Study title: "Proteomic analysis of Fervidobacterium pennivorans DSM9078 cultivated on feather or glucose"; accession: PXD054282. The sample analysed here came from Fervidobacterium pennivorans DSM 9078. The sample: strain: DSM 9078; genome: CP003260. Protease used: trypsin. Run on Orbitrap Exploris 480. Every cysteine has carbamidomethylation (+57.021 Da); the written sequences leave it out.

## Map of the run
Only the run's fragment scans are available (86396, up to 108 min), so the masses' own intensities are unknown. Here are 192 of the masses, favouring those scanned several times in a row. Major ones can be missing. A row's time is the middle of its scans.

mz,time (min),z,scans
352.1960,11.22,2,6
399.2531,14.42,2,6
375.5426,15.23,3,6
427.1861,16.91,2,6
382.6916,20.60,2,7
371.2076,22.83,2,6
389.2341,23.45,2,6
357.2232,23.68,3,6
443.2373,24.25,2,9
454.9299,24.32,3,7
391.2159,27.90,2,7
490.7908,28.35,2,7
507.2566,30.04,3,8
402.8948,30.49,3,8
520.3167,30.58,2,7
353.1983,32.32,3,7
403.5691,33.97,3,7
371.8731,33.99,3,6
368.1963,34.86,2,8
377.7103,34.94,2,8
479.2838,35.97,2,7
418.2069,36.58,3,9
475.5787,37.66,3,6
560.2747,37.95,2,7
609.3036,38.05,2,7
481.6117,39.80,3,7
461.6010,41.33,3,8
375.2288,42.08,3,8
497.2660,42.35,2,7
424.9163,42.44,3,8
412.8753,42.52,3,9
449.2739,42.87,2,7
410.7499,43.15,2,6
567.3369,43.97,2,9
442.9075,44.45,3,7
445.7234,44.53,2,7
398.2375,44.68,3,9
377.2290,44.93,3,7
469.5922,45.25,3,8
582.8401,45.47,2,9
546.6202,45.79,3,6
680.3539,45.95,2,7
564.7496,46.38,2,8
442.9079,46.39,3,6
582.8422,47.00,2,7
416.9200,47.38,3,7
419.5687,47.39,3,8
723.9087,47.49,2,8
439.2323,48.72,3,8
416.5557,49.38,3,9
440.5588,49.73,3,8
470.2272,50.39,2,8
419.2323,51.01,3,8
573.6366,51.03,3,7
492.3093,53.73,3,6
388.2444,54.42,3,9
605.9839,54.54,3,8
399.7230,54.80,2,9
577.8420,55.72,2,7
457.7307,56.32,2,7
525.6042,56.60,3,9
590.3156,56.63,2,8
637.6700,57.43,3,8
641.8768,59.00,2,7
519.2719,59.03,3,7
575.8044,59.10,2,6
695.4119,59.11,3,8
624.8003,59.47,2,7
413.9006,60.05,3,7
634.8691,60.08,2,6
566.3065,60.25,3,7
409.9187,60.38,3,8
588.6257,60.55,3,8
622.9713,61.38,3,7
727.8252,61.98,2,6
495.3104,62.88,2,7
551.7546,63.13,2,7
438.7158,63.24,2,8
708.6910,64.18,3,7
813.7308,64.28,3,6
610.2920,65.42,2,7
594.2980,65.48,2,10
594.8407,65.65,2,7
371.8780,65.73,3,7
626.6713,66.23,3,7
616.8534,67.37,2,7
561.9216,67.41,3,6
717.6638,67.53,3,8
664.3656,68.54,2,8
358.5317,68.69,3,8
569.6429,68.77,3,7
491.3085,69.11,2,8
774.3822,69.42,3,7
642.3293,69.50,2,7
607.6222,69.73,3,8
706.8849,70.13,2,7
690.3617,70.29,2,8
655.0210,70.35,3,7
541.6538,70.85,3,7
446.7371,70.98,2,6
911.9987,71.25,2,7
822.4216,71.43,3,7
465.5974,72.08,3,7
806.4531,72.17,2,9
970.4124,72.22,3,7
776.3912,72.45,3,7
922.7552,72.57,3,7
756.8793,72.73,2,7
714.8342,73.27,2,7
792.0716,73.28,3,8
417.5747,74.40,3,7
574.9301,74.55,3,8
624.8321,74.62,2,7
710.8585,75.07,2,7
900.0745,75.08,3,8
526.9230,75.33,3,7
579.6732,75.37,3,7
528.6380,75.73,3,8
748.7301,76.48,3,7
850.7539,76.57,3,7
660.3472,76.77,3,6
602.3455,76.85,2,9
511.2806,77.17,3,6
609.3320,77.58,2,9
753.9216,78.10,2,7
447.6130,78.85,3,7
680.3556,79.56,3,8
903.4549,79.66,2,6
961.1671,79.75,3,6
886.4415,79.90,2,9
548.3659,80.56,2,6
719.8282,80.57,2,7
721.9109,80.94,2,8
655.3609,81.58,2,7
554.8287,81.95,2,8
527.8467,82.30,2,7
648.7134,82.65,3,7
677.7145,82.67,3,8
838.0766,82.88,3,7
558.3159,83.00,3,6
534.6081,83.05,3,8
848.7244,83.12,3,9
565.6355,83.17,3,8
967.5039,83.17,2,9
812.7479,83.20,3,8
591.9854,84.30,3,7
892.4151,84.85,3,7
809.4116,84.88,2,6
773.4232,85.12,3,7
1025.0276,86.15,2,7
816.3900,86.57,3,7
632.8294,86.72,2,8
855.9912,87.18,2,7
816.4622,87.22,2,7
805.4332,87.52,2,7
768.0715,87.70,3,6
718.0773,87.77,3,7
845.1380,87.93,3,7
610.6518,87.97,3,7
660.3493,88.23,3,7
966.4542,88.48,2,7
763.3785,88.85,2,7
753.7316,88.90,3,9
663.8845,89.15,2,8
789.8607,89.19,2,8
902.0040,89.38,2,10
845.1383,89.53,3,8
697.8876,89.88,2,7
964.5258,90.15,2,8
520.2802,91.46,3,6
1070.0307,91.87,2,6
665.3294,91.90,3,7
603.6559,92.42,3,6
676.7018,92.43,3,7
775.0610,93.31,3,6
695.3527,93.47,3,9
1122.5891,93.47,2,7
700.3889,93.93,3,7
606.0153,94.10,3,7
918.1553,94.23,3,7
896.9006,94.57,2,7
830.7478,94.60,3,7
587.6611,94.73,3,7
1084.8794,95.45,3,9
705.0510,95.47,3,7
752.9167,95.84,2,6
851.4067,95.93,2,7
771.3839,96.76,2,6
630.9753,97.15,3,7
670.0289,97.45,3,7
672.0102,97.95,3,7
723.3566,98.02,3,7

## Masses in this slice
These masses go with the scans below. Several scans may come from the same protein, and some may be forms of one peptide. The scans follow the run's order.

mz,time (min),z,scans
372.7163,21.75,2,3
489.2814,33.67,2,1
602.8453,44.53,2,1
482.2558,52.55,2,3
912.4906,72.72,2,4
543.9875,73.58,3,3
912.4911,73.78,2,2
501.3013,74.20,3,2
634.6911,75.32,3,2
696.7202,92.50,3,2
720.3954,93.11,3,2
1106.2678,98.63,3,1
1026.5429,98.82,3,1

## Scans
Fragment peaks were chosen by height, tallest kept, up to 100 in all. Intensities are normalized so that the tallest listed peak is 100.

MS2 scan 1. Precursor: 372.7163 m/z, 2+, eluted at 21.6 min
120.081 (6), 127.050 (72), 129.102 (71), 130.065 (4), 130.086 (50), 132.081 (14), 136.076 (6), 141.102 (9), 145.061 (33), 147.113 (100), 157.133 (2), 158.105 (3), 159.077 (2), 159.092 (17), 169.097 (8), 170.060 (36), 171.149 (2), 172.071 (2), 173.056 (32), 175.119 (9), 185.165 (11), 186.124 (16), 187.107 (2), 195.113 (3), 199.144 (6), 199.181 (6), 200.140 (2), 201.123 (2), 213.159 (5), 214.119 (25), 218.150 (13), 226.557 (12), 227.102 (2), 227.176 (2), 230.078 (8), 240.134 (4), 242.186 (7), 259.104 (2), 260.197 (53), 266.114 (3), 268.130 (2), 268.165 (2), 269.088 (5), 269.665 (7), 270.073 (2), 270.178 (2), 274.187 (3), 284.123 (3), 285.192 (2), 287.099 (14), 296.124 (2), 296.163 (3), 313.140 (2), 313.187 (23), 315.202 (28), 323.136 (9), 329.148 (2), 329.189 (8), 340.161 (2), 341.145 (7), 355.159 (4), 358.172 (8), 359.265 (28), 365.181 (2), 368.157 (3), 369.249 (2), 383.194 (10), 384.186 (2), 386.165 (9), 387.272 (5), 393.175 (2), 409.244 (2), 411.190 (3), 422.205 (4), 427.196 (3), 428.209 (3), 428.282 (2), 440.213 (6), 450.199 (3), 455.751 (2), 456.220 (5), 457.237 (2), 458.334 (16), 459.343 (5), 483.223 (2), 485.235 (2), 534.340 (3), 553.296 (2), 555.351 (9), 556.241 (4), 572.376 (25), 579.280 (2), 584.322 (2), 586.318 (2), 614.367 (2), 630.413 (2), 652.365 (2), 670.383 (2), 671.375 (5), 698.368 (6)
Identified fragments: y1 at 147.113; y2 at 260.197; y3 at 359.265; y4 at 458.334; y5 at 572.376; b2 at 173.056; b3 at 287.099; b4 at 386.165; b5 at 485.235; y1-H2O at 129.102; y1-NH3 at 130.086; y2-H2O at 242.186; y5-NH3 at 555.351; y6-NH3 at 670.383; b3-H2O at 269.088; b3-NH3 at 270.073; b4-H2O at 368.157; a2 at 145.061; a3 at 259.104; a4 at 358.172; a5 at 457.237; int(NVV) at 313.187; int(DNV) at 329.148
Hits:
  GDNVVIK (prob. 0.98)
Source protein: ABC-type dipeptide transport system, periplasmic component (Ferpe_0761, H9UBI5)

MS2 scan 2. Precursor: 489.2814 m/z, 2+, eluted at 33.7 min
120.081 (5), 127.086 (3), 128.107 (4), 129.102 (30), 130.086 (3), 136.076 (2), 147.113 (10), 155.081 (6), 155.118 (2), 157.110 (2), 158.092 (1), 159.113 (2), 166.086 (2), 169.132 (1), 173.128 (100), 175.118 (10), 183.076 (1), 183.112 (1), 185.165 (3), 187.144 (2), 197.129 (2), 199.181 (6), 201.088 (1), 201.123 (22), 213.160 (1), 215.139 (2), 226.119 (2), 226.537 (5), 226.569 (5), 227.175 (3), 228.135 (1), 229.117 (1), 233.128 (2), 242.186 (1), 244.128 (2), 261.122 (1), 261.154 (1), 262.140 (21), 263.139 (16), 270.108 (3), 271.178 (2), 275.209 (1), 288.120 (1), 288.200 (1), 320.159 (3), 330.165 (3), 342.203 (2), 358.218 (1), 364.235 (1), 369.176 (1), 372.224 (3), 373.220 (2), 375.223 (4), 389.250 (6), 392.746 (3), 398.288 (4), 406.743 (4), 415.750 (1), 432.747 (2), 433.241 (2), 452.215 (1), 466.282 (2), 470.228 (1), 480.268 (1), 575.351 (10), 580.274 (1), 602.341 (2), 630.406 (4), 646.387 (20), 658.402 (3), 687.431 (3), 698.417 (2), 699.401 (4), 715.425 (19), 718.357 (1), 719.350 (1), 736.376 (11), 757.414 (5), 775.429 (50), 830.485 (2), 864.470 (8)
Identified fragments: y1 at 166.086; y2 at 263.139; y3 at 320.159; y5 at 580.274; y6 at 736.376; y7 at 864.470; y7²⁺ at 432.747; b2 at 242.186; b3 at 398.288; b5 at 658.402; b6 at 715.425; b6²⁺ at 358.218; b7²⁺ at 406.743; y6-NH3 at 719.350; a5 at 630.406; a6 at 687.431; imm. F at 120.081; imm. Y at 136.076
Hits:
  LKRPYGPF (prob. 0.98)
Source protein: ABC-type dipeptide transport system, periplasmic component (Ferpe_0761, H9UBI5)

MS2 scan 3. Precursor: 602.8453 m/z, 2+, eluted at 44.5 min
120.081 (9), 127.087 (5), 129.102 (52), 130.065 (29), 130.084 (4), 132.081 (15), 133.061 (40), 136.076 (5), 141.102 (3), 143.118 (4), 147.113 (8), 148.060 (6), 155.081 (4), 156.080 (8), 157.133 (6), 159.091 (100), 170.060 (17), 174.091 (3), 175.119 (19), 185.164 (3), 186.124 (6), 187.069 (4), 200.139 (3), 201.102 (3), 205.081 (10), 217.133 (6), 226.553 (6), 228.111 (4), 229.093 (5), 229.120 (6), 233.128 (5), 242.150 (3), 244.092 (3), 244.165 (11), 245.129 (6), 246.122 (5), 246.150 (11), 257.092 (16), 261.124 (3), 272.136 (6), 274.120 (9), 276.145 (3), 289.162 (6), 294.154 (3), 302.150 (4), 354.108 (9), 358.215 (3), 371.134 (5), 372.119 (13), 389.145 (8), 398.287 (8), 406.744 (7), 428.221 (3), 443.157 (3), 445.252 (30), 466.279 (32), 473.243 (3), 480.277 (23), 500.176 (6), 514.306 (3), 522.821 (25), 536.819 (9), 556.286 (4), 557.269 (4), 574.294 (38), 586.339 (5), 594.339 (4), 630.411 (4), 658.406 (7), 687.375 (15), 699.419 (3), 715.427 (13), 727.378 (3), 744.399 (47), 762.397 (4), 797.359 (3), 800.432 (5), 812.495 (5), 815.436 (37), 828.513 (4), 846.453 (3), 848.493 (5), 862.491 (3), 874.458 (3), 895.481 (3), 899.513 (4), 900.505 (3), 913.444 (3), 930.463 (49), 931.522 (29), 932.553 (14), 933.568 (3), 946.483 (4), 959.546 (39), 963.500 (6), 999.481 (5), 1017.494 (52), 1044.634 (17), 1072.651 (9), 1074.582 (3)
Relative to scan 2, the neutral mass is about 227.13 Da heavier. Recurring here: that scan's b3, b5, b6, b6²⁺ and b7²⁺. Shifted by that mass: scan 2's y6 to 963.500 (y8 here).
Identified fragments: y1 at 133.061; y8 at 963.500; b3 at 398.287; b5 at 658.406; b6 at 715.427; b6²⁺ at 358.215; b7²⁺ at 406.744; b8 at 959.546; b8²⁺ at 480.277; b9²⁺ at 536.819; y2-NH3 at 229.120; y4-NH3 at 473.243; y8-NH3 at 946.483; y9-NH3 at 1074.582; a5 at 630.411; p-NH3²⁺ at 594.339; imm. F at 120.081; imm. Y at 136.076
Hits:
  LKRPYGPFLN (prob. 0.99)
Source protein: ABC-type dipeptide transport system, periplasmic component (Ferpe_0761, H9UBI5)

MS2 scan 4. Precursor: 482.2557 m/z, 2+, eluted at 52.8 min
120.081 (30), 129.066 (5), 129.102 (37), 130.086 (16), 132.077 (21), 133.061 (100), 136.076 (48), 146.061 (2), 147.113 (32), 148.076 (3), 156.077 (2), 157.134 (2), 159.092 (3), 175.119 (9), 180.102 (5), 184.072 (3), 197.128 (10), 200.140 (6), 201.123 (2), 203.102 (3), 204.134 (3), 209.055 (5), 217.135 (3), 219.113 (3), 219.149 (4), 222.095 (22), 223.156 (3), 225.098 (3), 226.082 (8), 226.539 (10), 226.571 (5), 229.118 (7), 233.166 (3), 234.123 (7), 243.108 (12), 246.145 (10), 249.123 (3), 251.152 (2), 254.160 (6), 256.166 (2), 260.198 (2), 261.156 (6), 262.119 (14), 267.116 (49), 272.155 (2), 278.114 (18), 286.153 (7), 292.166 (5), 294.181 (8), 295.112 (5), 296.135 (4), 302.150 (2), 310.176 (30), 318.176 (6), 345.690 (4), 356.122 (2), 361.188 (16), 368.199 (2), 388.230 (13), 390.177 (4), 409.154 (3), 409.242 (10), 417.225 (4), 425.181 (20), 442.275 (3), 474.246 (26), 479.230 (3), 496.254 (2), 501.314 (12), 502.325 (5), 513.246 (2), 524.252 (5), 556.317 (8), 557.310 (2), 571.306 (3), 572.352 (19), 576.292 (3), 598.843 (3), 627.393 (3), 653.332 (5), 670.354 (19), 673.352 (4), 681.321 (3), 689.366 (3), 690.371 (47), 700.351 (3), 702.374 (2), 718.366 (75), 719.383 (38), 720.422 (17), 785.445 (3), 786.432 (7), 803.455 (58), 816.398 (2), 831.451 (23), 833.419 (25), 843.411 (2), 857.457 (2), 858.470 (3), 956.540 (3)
Relative to scan 3, this peptide measures about 241.18 Da lighter. Recurring here: that scan's y1. Shifted by that mass, divided by the ion's charge: scan 3's b5 to 417.225 (b3 here), b6 to 474.246 (b4 here), b7²⁺ to 286.153 (b5²⁺ here), b8 to 718.366 (b6 here).
Identified fragments: y1 at 133.061; y2 at 246.145; b2 at 254.160; b3 at 417.225; b4 at 474.246; b5²⁺ at 286.153; b6 at 718.366; b7 at 831.451; y2-NH3 at 229.118; b6-H2O at 700.351; a6 at 690.371; a7 at 803.455; int(GPF) at 302.150; imm. F at 120.081; imm. Y at 136.076
Hits:
  RPYGPFLN (prob. 0.98)
Source protein: ABC-type dipeptide transport system, periplasmic component (Ferpe_0761, H9UBI5)

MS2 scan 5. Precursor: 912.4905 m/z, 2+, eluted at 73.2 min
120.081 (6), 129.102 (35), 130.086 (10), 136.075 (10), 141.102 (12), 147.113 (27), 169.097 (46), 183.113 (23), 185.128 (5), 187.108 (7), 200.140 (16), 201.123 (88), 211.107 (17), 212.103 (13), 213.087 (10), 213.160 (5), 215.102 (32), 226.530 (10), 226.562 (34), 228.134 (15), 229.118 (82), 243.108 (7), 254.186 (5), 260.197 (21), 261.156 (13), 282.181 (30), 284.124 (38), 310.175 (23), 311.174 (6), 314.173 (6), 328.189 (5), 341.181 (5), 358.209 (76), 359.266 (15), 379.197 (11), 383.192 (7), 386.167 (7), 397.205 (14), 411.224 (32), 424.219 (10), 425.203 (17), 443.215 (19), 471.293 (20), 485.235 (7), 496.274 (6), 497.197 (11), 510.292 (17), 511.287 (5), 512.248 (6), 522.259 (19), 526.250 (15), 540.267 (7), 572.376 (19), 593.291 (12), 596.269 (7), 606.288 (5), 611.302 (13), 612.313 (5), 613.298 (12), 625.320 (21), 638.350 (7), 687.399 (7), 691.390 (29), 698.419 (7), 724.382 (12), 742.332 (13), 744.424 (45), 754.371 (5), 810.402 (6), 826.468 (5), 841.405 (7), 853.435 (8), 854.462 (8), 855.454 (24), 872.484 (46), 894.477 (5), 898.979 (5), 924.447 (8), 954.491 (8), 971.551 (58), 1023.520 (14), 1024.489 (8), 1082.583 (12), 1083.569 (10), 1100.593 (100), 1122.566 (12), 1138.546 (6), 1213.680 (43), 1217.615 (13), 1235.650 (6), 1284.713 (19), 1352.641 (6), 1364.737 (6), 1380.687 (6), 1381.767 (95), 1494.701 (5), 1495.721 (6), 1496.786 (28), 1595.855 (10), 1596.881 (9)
Relative to scan 1, this peptide measures about 1079.55 Da heavier. Recurring here: that scan's y1, y2, y3 and y5.
Identified fragments: y1 at 147.113; y2 at 260.197; y3 at 359.266; y5 at 572.376; y6 at 687.399; y7 at 744.424; y8 at 872.484; y9 at 971.551; y10 at 1100.593; y11 at 1213.680; y12 at 1284.713; y13 at 1381.767; y13²⁺ at 691.390; y14 at 1496.786; y15 at 1595.855; b2 at 229.118; b3 at 328.189; b4 at 443.215; b5 at 540.267; b6 at 611.302; b7 at 724.382; b8 at 853.435; y1-H2O at 129.102; y1-NH3 at 130.086; y8-NH3 at 855.454; y10-H2O at 1082.583; y10-NH3 at 1083.569; y13-NH3 at 1364.737; b2-H2O at 211.107; b3-H2O at 310.175; b4-H2O at 425.203; b5-H2O at 522.259; b6-H2O at 593.291; a2 at 201.123; int(PA-CO) at 141.102; int(PA) at 169.097; int(AI) at 185.128; int(VD-CO) at 187.108; int(VQ-CO) at 200.140; int(DP) at 213.087; int(VI) at 213.160; int(VD) at 215.102; int(VQ) at 228.134; int(PAI) at 282.181; int(DPA) at 284.124; int(VVD) at 314.173; int(VDPA) at 383.192; int(GDNV) at 386.167; int(DPAI) at 397.205; int(VVDP) at 411.224; int(PAIEV) at 510.292; int(PAIEVQ) at 638.350
Hits:
  Q[Deamidated]VVDPAIEVQGDNVVIK (prob. 0.99)
Source protein: ABC-type dipeptide transport system, periplasmic component (Ferpe_0761, H9UBI5)

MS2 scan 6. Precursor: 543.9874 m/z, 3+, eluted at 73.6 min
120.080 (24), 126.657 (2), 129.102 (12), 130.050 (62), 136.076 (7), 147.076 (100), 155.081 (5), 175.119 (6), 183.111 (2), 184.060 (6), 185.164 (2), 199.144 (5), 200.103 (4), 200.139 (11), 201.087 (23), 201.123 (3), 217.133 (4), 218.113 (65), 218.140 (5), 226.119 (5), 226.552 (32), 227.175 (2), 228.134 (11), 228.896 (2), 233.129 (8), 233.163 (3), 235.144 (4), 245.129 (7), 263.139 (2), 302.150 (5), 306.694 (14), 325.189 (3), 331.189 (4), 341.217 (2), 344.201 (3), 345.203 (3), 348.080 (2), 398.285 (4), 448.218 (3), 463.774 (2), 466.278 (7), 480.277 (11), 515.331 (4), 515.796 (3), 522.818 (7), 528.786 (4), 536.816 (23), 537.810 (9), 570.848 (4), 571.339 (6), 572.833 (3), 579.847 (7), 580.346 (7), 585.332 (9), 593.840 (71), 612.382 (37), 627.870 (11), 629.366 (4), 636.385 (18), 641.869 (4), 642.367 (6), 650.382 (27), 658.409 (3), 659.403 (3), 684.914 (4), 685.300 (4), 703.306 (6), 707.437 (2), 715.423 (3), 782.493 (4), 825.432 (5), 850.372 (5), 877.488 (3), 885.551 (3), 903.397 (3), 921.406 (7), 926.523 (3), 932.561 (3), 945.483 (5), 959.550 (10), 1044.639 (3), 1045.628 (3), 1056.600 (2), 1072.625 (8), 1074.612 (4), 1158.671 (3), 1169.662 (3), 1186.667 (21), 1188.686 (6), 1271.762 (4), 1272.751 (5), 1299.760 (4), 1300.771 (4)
Compared with scan 3, this peptide measures about 425.26 Da heavier. Shared peaks include scan 3's b3, b5, b6, b8, b8²⁺ and b9²⁺.
Identified fragments: y1 at 147.076; y2 at 218.113; b3 at 398.285; b5 at 658.409; b6 at 715.423; b8 at 959.550; b8²⁺ at 480.277; b9 at 1072.625; b9²⁺ at 536.816; b10 at 1186.667; b10²⁺ at 593.840; b11 at 1299.760; b11²⁺ at 650.382; y1-NH3 at 130.050; y2-H2O at 200.103; y2-NH3 at 201.087; b10-NH3 at 1169.662; b10-NH3²⁺ at 585.332; b11-NH3²⁺ at 641.869; a9 at 1044.639; a10 at 1158.671; a11 at 1271.762; int(GP) at 155.081; int(LN-CO) at 200.139; int(PF-CO) at 217.133; int(II) at 227.175; int(LN) at 228.134; int(PF) at 245.129; int(GPF) at 302.150; int(LNI) at 341.217; imm. F at 120.080; imm. Y at 136.076; b11-NH3²⁺ 13C at 642.367; b11 13C at 1300.771
Hits:
  LKRPYGPFLNIIAQ (prob. 0.99)
Source protein: ABC-type dipeptide transport system, periplasmic component (Ferpe_0761, H9UBI5)

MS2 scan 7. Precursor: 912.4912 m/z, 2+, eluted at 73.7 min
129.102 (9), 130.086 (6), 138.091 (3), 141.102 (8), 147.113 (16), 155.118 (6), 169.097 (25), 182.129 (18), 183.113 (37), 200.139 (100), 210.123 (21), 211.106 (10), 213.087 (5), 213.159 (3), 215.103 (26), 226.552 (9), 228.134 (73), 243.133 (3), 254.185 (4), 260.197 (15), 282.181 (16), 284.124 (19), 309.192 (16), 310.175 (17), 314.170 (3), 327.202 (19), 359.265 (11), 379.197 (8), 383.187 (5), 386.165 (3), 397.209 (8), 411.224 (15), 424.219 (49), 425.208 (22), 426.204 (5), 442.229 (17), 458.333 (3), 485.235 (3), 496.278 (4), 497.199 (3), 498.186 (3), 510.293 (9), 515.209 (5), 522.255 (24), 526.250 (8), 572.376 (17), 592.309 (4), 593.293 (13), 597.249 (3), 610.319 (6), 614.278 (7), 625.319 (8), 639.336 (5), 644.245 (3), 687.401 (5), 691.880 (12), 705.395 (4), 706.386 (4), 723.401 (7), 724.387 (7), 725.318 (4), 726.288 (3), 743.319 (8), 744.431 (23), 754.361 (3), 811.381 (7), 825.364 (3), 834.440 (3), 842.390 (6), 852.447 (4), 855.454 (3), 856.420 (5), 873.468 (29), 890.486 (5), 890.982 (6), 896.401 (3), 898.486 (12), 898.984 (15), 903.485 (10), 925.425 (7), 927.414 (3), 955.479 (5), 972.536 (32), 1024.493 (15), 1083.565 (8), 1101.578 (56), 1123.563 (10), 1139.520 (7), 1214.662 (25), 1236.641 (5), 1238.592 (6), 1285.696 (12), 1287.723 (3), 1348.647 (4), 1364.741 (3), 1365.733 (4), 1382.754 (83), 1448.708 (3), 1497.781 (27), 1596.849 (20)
Same precursor as scan 5. A modification may sit on another residue here, which would move the fragments between the two sites. Recurring here: that scan's y1, y2, y3, y5, y6 and y7.
Identified fragments: y1 at 147.113; y2 at 260.197; y3 at 359.265; y4 at 458.333; y5 at 572.376; y6 at 687.401; y7 at 744.431; y8 at 873.468; y9 at 972.536; y10 at 1101.578; y11 at 1214.662; y12 at 1285.696; y13 at 1382.754; y13²⁺ at 691.880; y14 at 1497.781; y15 at 1596.849; b2 at 228.134; b3 at 327.202; b4 at 442.229; b6 at 610.319; b7 at 723.401; b8 at 852.447; y1-H2O at 129.102; y1-NH3 at 130.086; y8-H2O at 855.454; y10-H2O at 1083.565; y13-H2O at 1364.741; y13-NH3 at 1365.733; b2-H2O at 210.123; b2-NH3 at 211.106; b3-H2O at 309.192; b3-NH3 at 310.175; b4-H2O at 424.219; b5-NH3 at 522.255; b6-H2O at 592.309; b6-NH3 at 593.293; b7-H2O at 705.395; b8-H2O at 834.440; b13-H2O at 1348.647; a2 at 200.139; p-H2O²⁺ at 903.485; int(PA-CO) at 141.102; int(PA) at 169.097; int(DP) at 213.087; int(VI) at 213.159; int(VD) at 215.103; int(IE) at 243.133; int(PAI) at 282.181; int(DPA) at 284.124; int(VVD) at 314.170; int(GDNV) at 386.165; int(DPAI) at 397.209; int(VVDP) at 411.224; int(PAIEV) at 510.293; int(PAIEVQ[Deamidated]) at 639.336
Hits:
  QVVDPAIEVQ[Deamidated]GDNVVIK (prob. 0.99)
Source protein: ABC-type dipeptide transport system, periplasmic component (Ferpe_0761, H9UBI5)

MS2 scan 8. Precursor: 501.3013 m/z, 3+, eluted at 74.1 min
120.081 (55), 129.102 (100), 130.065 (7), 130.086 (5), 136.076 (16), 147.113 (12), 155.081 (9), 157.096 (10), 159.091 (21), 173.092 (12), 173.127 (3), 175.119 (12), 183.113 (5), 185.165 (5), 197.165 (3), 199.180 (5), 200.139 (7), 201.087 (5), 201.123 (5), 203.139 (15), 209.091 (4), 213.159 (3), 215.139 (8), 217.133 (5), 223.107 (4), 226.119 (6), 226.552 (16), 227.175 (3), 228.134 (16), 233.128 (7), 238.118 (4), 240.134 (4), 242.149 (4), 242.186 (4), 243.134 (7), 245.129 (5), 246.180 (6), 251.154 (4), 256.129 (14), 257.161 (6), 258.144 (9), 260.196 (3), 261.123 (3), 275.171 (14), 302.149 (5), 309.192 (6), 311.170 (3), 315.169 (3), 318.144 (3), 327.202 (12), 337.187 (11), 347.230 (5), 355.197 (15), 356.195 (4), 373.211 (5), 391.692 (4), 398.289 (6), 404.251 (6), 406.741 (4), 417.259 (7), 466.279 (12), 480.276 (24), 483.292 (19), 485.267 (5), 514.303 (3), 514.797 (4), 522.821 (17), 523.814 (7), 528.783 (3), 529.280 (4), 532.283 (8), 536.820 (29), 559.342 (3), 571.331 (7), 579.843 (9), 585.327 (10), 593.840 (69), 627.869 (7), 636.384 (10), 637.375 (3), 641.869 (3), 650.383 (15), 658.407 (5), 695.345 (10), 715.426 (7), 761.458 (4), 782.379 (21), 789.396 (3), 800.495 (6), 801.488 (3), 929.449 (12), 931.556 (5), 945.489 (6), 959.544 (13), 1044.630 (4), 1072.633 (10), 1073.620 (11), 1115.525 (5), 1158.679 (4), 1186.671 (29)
Compared with scan 6, the neutral mass is about 128.06 Da lighter. Shared peaks include scan 6's b6, b8, b8²⁺, b9, b9²⁺, b10, b10²⁺ and b11²⁺.
Identified fragments: y2 at 203.139; b2 at 242.186; b3 at 398.289; b5 at 658.407; b6 at 715.426; b7²⁺ at 406.741; b8 at 959.544; b8²⁺ at 480.276; b9 at 1072.633; b9²⁺ at 536.820; b10 at 1186.671; b10²⁺ at 593.840; b11²⁺ at 650.383; b10-NH3²⁺ at 585.327; b11-NH3²⁺ at 641.869; a8 at 931.556; a9 at 1044.630; a10 at 1158.679; int(GPF) at 302.149; int(PYG) at 318.144; imm. F at 120.081; imm. Y at 136.076
Hits:
  LKRPYGPFLNIIA (prob. 0.99)
Source protein: ABC-type dipeptide transport system, periplasmic component (Ferpe_0761, H9UBI5)

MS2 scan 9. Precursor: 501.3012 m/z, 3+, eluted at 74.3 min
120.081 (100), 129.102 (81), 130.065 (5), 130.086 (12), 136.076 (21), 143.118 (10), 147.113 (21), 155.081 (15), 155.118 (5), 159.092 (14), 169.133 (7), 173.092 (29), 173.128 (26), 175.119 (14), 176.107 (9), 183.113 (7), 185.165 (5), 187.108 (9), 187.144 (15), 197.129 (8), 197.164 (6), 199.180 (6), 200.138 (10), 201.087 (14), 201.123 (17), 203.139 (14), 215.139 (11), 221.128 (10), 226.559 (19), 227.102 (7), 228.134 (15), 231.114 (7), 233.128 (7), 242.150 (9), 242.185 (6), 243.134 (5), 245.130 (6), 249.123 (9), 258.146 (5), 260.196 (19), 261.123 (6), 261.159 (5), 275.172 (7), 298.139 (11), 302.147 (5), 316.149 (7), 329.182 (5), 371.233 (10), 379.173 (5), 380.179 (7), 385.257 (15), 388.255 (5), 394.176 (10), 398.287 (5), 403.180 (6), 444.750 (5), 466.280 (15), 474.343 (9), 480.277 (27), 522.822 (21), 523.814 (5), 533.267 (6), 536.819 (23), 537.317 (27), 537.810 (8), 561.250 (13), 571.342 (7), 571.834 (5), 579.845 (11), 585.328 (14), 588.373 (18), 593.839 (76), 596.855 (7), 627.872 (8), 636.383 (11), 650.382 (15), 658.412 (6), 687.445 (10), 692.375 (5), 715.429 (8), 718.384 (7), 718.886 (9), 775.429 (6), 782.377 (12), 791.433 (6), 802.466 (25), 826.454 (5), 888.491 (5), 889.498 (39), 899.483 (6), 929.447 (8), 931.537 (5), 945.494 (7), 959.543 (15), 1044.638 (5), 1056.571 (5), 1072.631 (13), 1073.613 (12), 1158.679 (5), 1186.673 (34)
The same precursor as scan 8 and at about the same time. Recurring here: that scan's b8, b8²⁺, b9, b9²⁺, b10, b10²⁺, b11²⁺ and y2.
Identified fragments: y2 at 203.139; b2 at 242.185; b3 at 398.287; b6 at 715.429; b8 at 959.543; b8²⁺ at 480.277; b9 at 1072.631; b9²⁺ at 536.819; b10 at 1186.673; b10²⁺ at 593.839; b11²⁺ at 650.382; b10-NH3²⁺ at 585.328; a9 at 1044.638; a10 at 1158.679; imm. F at 120.081; imm. Y at 136.076; b9²⁺ 13C at 537.317
Hits:
  LKRPYGPFLNIIA (prob. 0.99)
Source protein: ABC-type dipeptide transport system, periplasmic component (Ferpe_0761, H9UBI5)

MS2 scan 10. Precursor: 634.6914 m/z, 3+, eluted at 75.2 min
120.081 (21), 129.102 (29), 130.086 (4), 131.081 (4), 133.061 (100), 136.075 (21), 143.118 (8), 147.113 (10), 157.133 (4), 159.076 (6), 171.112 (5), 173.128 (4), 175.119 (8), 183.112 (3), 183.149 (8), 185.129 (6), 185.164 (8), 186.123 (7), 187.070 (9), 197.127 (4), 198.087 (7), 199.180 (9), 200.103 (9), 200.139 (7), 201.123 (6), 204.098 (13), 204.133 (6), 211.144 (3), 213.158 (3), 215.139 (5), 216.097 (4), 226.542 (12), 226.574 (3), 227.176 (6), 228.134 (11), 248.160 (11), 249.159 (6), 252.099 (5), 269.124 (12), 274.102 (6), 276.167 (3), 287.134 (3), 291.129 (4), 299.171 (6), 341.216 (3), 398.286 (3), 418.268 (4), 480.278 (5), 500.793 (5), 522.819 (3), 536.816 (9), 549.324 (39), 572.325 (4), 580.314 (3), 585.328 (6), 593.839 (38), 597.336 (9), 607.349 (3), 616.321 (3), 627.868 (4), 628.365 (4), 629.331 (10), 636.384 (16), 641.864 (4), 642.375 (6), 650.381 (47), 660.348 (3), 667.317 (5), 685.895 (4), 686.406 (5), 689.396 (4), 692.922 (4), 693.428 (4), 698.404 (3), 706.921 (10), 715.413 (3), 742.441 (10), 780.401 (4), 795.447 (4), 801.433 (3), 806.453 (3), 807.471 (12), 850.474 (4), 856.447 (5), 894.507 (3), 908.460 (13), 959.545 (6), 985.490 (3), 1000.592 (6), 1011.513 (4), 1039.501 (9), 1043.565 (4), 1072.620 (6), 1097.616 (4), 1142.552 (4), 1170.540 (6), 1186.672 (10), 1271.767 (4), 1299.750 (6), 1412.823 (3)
Against scan 6, this peptide measures about 272.11 Da heavier. The peaks in common include that scan's b8, b8²⁺, b9, b9²⁺, b10, b10²⁺, b11 and b11²⁺.
Identified fragments: y1 at 133.061; y2 at 204.098; y3 at 291.129; b3 at 398.286; b8 at 959.545; b8²⁺ at 480.278; b9 at 1072.620; b9²⁺ at 536.816; b10 at 1186.672; b10²⁺ at 593.839; b11 at 1299.750; b11²⁺ at 650.381; b12 at 1412.823; b12²⁺ at 706.921; b13²⁺ at 742.441; y2-NH3 at 187.070; y3-NH3 at 274.102; b6-NH3 at 698.404; b7-NH3 at 795.447; b10-NH3²⁺ at 585.328; b11-NH3²⁺ at 641.864; a11 at 1271.767; int(SA-CO) at 131.081; int(IA-CO) at 157.133; int(SA) at 159.076; int(IA) at 185.129; int(QS-H2O) at 198.087; int(II-CO) at 199.180; int(AQ) at 200.103; int(LN-CO) at 200.139; int(QS) at 216.097; int(II) at 227.176; int(LN) at 228.134; int(AQS-H2O) at 269.124; int(AQS) at 287.134; int(LNI) at 341.216; imm. F at 120.081; imm. Y at 136.075
Hits:
  LKRPYGPFLNIIAQSAN (prob. 0.99)
Source protein: ABC-type dipeptide transport system, periplasmic component (Ferpe_0761, H9UBI5)

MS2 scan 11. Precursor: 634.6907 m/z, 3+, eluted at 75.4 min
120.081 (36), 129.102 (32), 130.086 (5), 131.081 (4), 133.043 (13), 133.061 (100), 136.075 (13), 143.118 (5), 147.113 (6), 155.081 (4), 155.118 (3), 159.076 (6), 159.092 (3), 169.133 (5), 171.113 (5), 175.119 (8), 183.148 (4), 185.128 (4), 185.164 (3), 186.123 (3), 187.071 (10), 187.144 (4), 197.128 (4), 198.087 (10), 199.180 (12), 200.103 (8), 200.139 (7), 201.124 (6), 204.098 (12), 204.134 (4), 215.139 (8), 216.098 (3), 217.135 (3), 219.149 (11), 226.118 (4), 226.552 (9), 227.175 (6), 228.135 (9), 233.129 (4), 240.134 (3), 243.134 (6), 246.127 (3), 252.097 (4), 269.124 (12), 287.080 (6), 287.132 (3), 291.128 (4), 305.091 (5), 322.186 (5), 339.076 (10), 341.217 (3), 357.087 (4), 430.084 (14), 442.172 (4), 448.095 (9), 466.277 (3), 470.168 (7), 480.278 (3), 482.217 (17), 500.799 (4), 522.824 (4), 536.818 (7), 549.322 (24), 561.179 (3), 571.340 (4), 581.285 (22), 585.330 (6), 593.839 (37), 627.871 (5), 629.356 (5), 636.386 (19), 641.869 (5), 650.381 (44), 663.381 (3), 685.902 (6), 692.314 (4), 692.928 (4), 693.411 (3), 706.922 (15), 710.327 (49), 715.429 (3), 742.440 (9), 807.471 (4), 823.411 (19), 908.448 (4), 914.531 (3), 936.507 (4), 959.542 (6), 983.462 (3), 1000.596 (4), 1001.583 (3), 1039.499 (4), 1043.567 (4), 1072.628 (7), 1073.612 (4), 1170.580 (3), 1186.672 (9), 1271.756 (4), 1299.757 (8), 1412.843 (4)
The same precursor as scan 10 and at about the same time. The peaks in common include scan 10's b11, b11²⁺, b12, b12²⁺, b13²⁺, y1, y2 and y3.
Identified fragments: y1 at 133.061; y2 at 204.098; y3 at 291.128; b6 at 715.429; b8 at 959.542; b8²⁺ at 480.278; b9 at 1072.628; b9²⁺ at 536.818; b10 at 1186.672; b10²⁺ at 593.839; b11 at 1299.757; b11²⁺ at 650.381; b12 at 1412.843; b12²⁺ at 706.922; b13²⁺ at 742.440; y2-NH3 at 187.071; b10-NH3²⁺ at 585.330; b11-NH3²⁺ at 641.869; a11 at 1271.756; int(AQS-H2O) at 269.124; int(AQS) at 287.132; int(LNI) at 341.217; imm. F at 120.081; imm. Y at 136.075
Hits:
  LKRPYGPFLNIIAQSAN (prob. 0.99)
Source protein: ABC-type dipeptide transport system, periplasmic component (Ferpe_0761, H9UBI5)

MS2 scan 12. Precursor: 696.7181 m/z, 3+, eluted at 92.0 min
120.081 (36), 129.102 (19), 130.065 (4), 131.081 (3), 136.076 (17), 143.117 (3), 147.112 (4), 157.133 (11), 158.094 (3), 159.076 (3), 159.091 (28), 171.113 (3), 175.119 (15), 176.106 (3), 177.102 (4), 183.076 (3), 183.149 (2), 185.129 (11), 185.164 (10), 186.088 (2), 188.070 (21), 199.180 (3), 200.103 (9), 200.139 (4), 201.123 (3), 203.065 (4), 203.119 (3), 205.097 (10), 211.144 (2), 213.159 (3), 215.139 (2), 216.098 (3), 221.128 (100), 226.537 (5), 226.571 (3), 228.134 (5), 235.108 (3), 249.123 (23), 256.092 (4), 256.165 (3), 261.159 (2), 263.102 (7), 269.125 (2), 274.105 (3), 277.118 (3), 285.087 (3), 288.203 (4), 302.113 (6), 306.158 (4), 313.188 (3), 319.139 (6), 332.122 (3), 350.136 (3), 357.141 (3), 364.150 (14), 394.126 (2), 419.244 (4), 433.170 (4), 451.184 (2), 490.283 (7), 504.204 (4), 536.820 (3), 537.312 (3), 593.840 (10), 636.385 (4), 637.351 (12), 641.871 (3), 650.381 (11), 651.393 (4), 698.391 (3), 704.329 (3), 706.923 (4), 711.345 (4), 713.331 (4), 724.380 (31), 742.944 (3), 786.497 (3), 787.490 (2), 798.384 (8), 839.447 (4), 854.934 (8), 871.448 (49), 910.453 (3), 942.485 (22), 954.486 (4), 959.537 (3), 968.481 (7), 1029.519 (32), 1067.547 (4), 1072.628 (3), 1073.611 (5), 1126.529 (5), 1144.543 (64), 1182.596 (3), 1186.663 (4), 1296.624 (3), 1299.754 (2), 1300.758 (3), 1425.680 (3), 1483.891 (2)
Relative to scan 10, the neutral mass is about 186.08 Da heavier. Shared peaks include scan 10's b8, b9, b9²⁺, b10, b10²⁺, b11, b11²⁺ and b12²⁺. Moved by the same mass: that scan's y1 to 319.139 (y2 here).
Identified fragments: y1 at 205.097; y2 at 319.139; b8 at 959.537; b9 at 1072.628; b9²⁺ at 536.820; b10 at 1186.663; b10²⁺ at 593.840; b11 at 1299.754; b11²⁺ at 650.381; b12²⁺ at 706.923; y2-NH3 at 302.113; b6-NH3 at 698.391; b11-NH3²⁺ at 641.871; imm. F at 120.081; imm. Y at 136.076; imm. W at 159.091; b11 13C at 1300.758
Hits:
  LKRPYGPFLNIIAQSANW (prob. 0.90)
Source protein: ABC-type dipeptide transport system, periplasmic component (Ferpe_0761, H9UBI5)

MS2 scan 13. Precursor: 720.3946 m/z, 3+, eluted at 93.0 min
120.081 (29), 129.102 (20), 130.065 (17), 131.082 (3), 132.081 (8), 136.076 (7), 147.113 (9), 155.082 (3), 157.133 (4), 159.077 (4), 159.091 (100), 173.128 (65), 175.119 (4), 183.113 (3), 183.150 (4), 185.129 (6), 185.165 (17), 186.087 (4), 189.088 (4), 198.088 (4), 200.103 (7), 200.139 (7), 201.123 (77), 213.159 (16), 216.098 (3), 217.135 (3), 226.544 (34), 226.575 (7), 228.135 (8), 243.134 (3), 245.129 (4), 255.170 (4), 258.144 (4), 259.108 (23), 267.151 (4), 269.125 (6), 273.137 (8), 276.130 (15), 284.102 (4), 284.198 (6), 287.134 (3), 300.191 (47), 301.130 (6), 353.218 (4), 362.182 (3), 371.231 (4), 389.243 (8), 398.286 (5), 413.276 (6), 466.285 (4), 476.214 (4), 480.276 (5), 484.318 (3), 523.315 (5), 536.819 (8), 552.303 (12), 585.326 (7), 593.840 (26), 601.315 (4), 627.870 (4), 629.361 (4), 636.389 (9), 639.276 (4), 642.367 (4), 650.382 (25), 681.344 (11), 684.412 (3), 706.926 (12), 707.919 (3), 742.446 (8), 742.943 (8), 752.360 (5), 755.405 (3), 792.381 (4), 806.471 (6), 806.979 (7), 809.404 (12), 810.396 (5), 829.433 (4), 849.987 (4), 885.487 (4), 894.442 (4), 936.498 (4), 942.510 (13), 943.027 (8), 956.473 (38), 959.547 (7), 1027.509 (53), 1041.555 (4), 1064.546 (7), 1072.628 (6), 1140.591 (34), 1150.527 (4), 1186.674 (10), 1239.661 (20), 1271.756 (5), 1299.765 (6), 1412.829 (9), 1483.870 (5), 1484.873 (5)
Against scan 12, the neutral mass is about 71.03 Da heavier. Shared peaks include that scan's b8, b9, b9²⁺, b10, b10²⁺, b11, b11²⁺ and b12²⁺. Moved by the same mass: that scan's y1 to 276.130 (y2 here).
Identified fragments: y2 at 276.130; b3 at 398.286; b8 at 959.547; b8²⁺ at 480.276; b9 at 1072.628; b9²⁺ at 536.819; b10 at 1186.674; b10²⁺ at 593.840; b11 at 1299.765; b11²⁺ at 650.382; b12 at 1412.829; b12²⁺ at 706.926; b13 at 1483.870; b13²⁺ at 742.446; b14²⁺ at 806.471; b15²⁺ at 849.987; y9-NH3 at 956.473; b10-NH3²⁺ at 585.326; a11 at 1271.756; int(AQS-H2O) at 269.125; int(AQS) at 287.134; imm. F at 120.081; imm. Y at 136.076; imm. W at 159.091; b13²⁺ 13C at 742.943; b14²⁺ 13C at 806.979; b13 13C at 1484.873
Hits:
  LKRPYGPFLNIIAQSANWA (prob. 0.99)
Source protein: ABC-type dipeptide transport system, periplasmic component (Ferpe_0761, H9UBI5)

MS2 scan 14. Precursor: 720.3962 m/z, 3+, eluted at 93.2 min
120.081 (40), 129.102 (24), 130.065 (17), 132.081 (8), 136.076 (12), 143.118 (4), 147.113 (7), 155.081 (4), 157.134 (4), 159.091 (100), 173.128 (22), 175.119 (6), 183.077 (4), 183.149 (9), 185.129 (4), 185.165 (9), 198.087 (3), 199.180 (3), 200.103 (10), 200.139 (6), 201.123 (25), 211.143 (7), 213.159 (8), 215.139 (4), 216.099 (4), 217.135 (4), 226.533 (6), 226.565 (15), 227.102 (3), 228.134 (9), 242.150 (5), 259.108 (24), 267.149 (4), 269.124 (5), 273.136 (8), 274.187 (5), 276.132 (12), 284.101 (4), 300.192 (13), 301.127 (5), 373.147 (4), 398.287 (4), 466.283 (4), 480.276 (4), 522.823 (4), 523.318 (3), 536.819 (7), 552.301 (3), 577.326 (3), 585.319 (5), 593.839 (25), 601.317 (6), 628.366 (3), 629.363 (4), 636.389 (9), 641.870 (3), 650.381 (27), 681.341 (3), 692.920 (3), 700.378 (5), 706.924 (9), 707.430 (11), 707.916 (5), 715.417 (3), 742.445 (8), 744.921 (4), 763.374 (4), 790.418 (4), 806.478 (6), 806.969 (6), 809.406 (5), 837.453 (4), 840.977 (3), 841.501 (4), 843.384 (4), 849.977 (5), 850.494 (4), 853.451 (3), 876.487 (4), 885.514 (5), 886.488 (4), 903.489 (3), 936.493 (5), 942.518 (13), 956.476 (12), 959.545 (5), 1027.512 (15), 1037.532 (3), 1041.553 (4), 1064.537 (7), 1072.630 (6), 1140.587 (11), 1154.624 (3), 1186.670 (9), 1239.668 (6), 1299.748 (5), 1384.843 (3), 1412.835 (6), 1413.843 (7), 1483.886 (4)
The same precursor as scan 13 and at about the same time. Recurring here: scan 13's b11²⁺, b12, b12²⁺, b13, b13²⁺, b14²⁺, b15²⁺ and y2.
Identified fragments: y2 at 276.132; b3 at 398.287; b6 at 715.417; b8 at 959.545; b8²⁺ at 480.276; b9 at 1072.630; b9²⁺ at 536.819; b10 at 1186.670; b10²⁺ at 593.839; b11 at 1299.748; b11²⁺ at 650.381; b12 at 1412.835; b12²⁺ at 706.924; b13 at 1483.886; b13²⁺ at 742.445; b14²⁺ at 806.478; b15²⁺ at 849.977; b16²⁺ at 885.514; b17²⁺ at 942.518; y3-NH3 at 373.147; y9-NH3 at 956.476; b10-NH3²⁺ at 585.319; b11-NH3²⁺ at 641.870; b15-H2O²⁺ at 840.977; b16-H2O²⁺ at 876.487; a12 at 1384.843; int(GP) at 155.081; int(IA-CO) at 157.134; int(IA) at 185.129; int(QS-H2O) at 198.087; int(AQ) at 200.103; int(LN-CO) at 200.139; int(QS) at 216.099; int(LN) at 228.134; int(NW-CO) at 273.136; int(NW) at 301.127; imm. F at 120.081; imm. Y at 136.076; imm. W at 159.091; b12²⁺ 13C at 707.430; b12 13C at 1413.843
Hits:
  LKRPYGPFLNIIAQSANWA (prob. 0.99)
Source protein: ABC-type dipeptide transport system, periplasmic component (Ferpe_0761, H9UBI5)

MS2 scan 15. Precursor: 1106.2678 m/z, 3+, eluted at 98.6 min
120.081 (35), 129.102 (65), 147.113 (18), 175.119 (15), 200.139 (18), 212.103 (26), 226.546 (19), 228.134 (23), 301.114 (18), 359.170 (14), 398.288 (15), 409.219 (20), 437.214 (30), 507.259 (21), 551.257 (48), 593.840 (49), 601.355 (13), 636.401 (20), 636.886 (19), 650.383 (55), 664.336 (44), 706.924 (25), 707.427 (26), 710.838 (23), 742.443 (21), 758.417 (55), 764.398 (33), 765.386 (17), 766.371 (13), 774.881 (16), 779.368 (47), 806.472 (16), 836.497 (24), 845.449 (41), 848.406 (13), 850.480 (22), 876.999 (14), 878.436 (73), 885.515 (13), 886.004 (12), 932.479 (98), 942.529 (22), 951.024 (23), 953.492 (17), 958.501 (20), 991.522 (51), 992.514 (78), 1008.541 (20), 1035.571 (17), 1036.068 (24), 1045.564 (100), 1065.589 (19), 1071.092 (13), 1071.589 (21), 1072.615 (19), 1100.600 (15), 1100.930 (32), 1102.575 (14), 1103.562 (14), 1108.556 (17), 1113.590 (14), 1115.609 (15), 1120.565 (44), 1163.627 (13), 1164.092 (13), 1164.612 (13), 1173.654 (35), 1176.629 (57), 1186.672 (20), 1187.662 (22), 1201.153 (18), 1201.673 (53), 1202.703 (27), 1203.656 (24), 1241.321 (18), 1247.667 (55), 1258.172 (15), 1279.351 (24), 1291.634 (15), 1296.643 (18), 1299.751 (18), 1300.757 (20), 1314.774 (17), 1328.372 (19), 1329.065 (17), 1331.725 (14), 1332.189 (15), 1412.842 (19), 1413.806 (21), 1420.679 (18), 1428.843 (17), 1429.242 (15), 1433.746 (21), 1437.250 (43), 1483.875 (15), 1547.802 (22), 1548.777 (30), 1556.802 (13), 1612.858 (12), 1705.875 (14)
Against scan 14, this peptide measures about 1157.61 Da heavier. The peaks in common include scan 14's b11²⁺, b12, b12²⁺, b13, b13²⁺, b14²⁺, b16²⁺ and b17²⁺. Moved by the same mass: scan 14's y2 to 1433.746 (y12 here).
Identified fragments: y1 at 147.113; y4 at 507.259; y6 at 764.398; y8 at 992.514; y10 at 1176.629; y11 at 1247.667; y12 at 1433.746; y13 at 1547.802; b3 at 398.288; b10 at 1186.672; b10²⁺ at 593.840; b11 at 1299.751; b11²⁺ at 650.383; b12 at 1412.842; b12²⁺ at 706.924; b13 at 1483.875; b13²⁺ at 742.443; b14²⁺ at 806.472; b16²⁺ at 885.515; b17²⁺ at 942.529; b18²⁺ at 1035.571; b19²⁺ at 1071.092; y1-H2O at 129.102; y13-H2O²⁺ at 765.386; b16-NH3²⁺ at 876.999; p-NH3³⁺ at 1100.600; imm. F at 120.081; b12²⁺ 13C at 707.427; b18²⁺ 13C at 1036.068; b19²⁺ 13C at 1071.589; p-NH3³⁺ 13C at 1100.930; b11 13C at 1300.757
Hits:
  LKRPYGPFLNIIAQSANWAAILDKETCVK (prob. 0.99)
Source protein: ABC-type dipeptide transport system, periplasmic component (Ferpe_0761, H9UBI5)

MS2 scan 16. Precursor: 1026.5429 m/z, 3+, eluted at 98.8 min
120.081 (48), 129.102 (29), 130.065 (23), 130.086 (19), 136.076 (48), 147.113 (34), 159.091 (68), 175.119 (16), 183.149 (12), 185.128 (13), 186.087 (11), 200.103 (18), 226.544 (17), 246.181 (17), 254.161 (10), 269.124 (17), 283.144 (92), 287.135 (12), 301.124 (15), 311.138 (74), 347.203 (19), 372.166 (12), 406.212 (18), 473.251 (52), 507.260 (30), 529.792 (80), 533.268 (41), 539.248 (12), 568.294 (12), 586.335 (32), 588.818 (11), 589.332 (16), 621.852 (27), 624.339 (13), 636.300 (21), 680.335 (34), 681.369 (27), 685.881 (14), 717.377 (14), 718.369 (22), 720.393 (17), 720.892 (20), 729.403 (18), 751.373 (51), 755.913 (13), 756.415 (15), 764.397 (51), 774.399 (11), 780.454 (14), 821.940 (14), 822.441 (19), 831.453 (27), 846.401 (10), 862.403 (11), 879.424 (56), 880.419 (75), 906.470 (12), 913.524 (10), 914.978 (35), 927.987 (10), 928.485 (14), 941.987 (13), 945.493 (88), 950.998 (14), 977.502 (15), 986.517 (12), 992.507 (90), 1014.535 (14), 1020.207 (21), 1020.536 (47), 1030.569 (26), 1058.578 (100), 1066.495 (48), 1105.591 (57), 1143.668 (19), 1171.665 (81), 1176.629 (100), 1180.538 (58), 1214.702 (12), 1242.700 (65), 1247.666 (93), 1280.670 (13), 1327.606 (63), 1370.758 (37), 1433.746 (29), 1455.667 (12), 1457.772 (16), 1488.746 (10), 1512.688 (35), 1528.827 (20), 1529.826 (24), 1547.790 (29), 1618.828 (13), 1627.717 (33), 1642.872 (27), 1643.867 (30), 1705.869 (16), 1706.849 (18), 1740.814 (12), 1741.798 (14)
Identified fragments: y1 at 147.113; y2 at 246.181; y3 at 406.212; y4 at 507.260; y5 at 636.300; y6 at 764.397; y7 at 879.424; y8 at 992.507; y9 at 1105.591; y10 at 1176.629; y10²⁺ at 588.818; y11 at 1247.666; y11²⁺ at 624.339; y12 at 1433.746; y12²⁺ at 717.377; y13 at 1547.790; y13²⁺ at 774.399; y14 at 1618.828; y15 at 1705.869; b2 at 254.161; b6 at 718.369; b7 at 831.453; b8 at 945.493; b8²⁺ at 473.251; b9 at 1058.578; b9²⁺ at 529.792; b10 at 1171.665; b10²⁺ at 586.335; b11 at 1242.700; b11²⁺ at 621.852; b12 at 1370.758; b12²⁺ at 685.881; b13²⁺ at 729.403; b14 at 1528.827; b15 at 1642.872; b15²⁺ at 821.940; b16²⁺ at 914.978; y1-H2O at 129.102; y1-NH3 at 130.086; y7-NH3 at 862.403; b13-H2O²⁺ at 720.393; b13-NH3²⁺ at 720.892; b14-H2O²⁺ at 755.913; b16-NH3²⁺ at 906.470; b17-NH3²⁺ at 941.987; b18-NH3²⁺ at 977.502; a10 at 1143.668; a11 at 1214.702; p-NH3³⁺ at 1020.207; int(IA) at 185.128; int(AN) at 186.087; int(AQ) at 200.103; int(AQS-H2O) at 269.124; int(AQS) at 287.135; int(ANW) at 372.166; imm. F at 120.081; imm. Y at 136.076; imm. W at 159.091; b14-H2O²⁺ 13C at 756.415; b15²⁺ 13C at 822.441; p-NH3³⁺ 13C at 1020.536; b14 13C at 1529.826; b15 13C at 1643.867
Hits:
  RPYGPFLNIIAQSANWAAILDKETCVK isolated at M+2 (prob. 0.99)
Source protein: ABC-type dipeptide transport system, periplasmic component (Ferpe_0761, H9UBI5)

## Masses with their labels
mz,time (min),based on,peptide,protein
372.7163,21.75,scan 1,GDNVVIK,"ABC-type dipeptide transport system, periplasmic component (H9UBI5)"
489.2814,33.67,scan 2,LKRPYGPF,"ABC-type dipeptide transport system, periplasmic component (H9UBI5)"
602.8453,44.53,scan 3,LKRPYGPFLN,"ABC-type dipeptide transport system, periplasmic component (H9UBI5)"
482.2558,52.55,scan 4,RPYGPFLN,"ABC-type dipeptide transport system, periplasmic component (H9UBI5)"
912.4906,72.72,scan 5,Q[Deamidated]VVDPAIEVQGDNVVIK,"ABC-type dipeptide transport system, periplasmic component (H9UBI5)"
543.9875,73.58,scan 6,LKRPYGPFLNIIAQ,"ABC-type dipeptide transport system, periplasmic component (H9UBI5)"
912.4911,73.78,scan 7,QVVDPAIEVQ[Deamidated]GDNVVIK,"ABC-type dipeptide transport system, periplasmic component (H9UBI5)"
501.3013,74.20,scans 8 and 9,LKRPYGPFLNIIA,"ABC-type dipeptide transport system, periplasmic component (H9UBI5)"
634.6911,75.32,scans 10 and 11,LKRPYGPFLNIIAQSAN,"ABC-type dipeptide transport system, periplasmic component (H9UBI5)"
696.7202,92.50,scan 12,LKRPYGPFLNIIAQSANW,"ABC-type dipeptide transport system, periplasmic component (H9UBI5)"
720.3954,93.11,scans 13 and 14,LKRPYGPFLNIIAQSANWA,"ABC-type dipeptide transport system, periplasmic component (H9UBI5)"
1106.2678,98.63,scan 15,LKRPYGPFLNIIAQSANWAAILDKETCVK,"ABC-type dipeptide transport system, periplasmic component (H9UBI5)"
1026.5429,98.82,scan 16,RPYGPFLNIIAQSANWAAILDKETCVK isolated at M+2,"ABC-type dipeptide transport system, periplasmic component (H9UBI5)"

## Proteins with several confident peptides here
- Scans 1, 2, 3, 4, 5, 6, 7, 8, 9, 10, 11, 12, 13, 14, 15 and 16: 12 peptides of ABC-type dipeptide transport system, periplasmic component (Ferpe_0761, H9UBI5). These scans cover residues 178-223 of its 615 residues.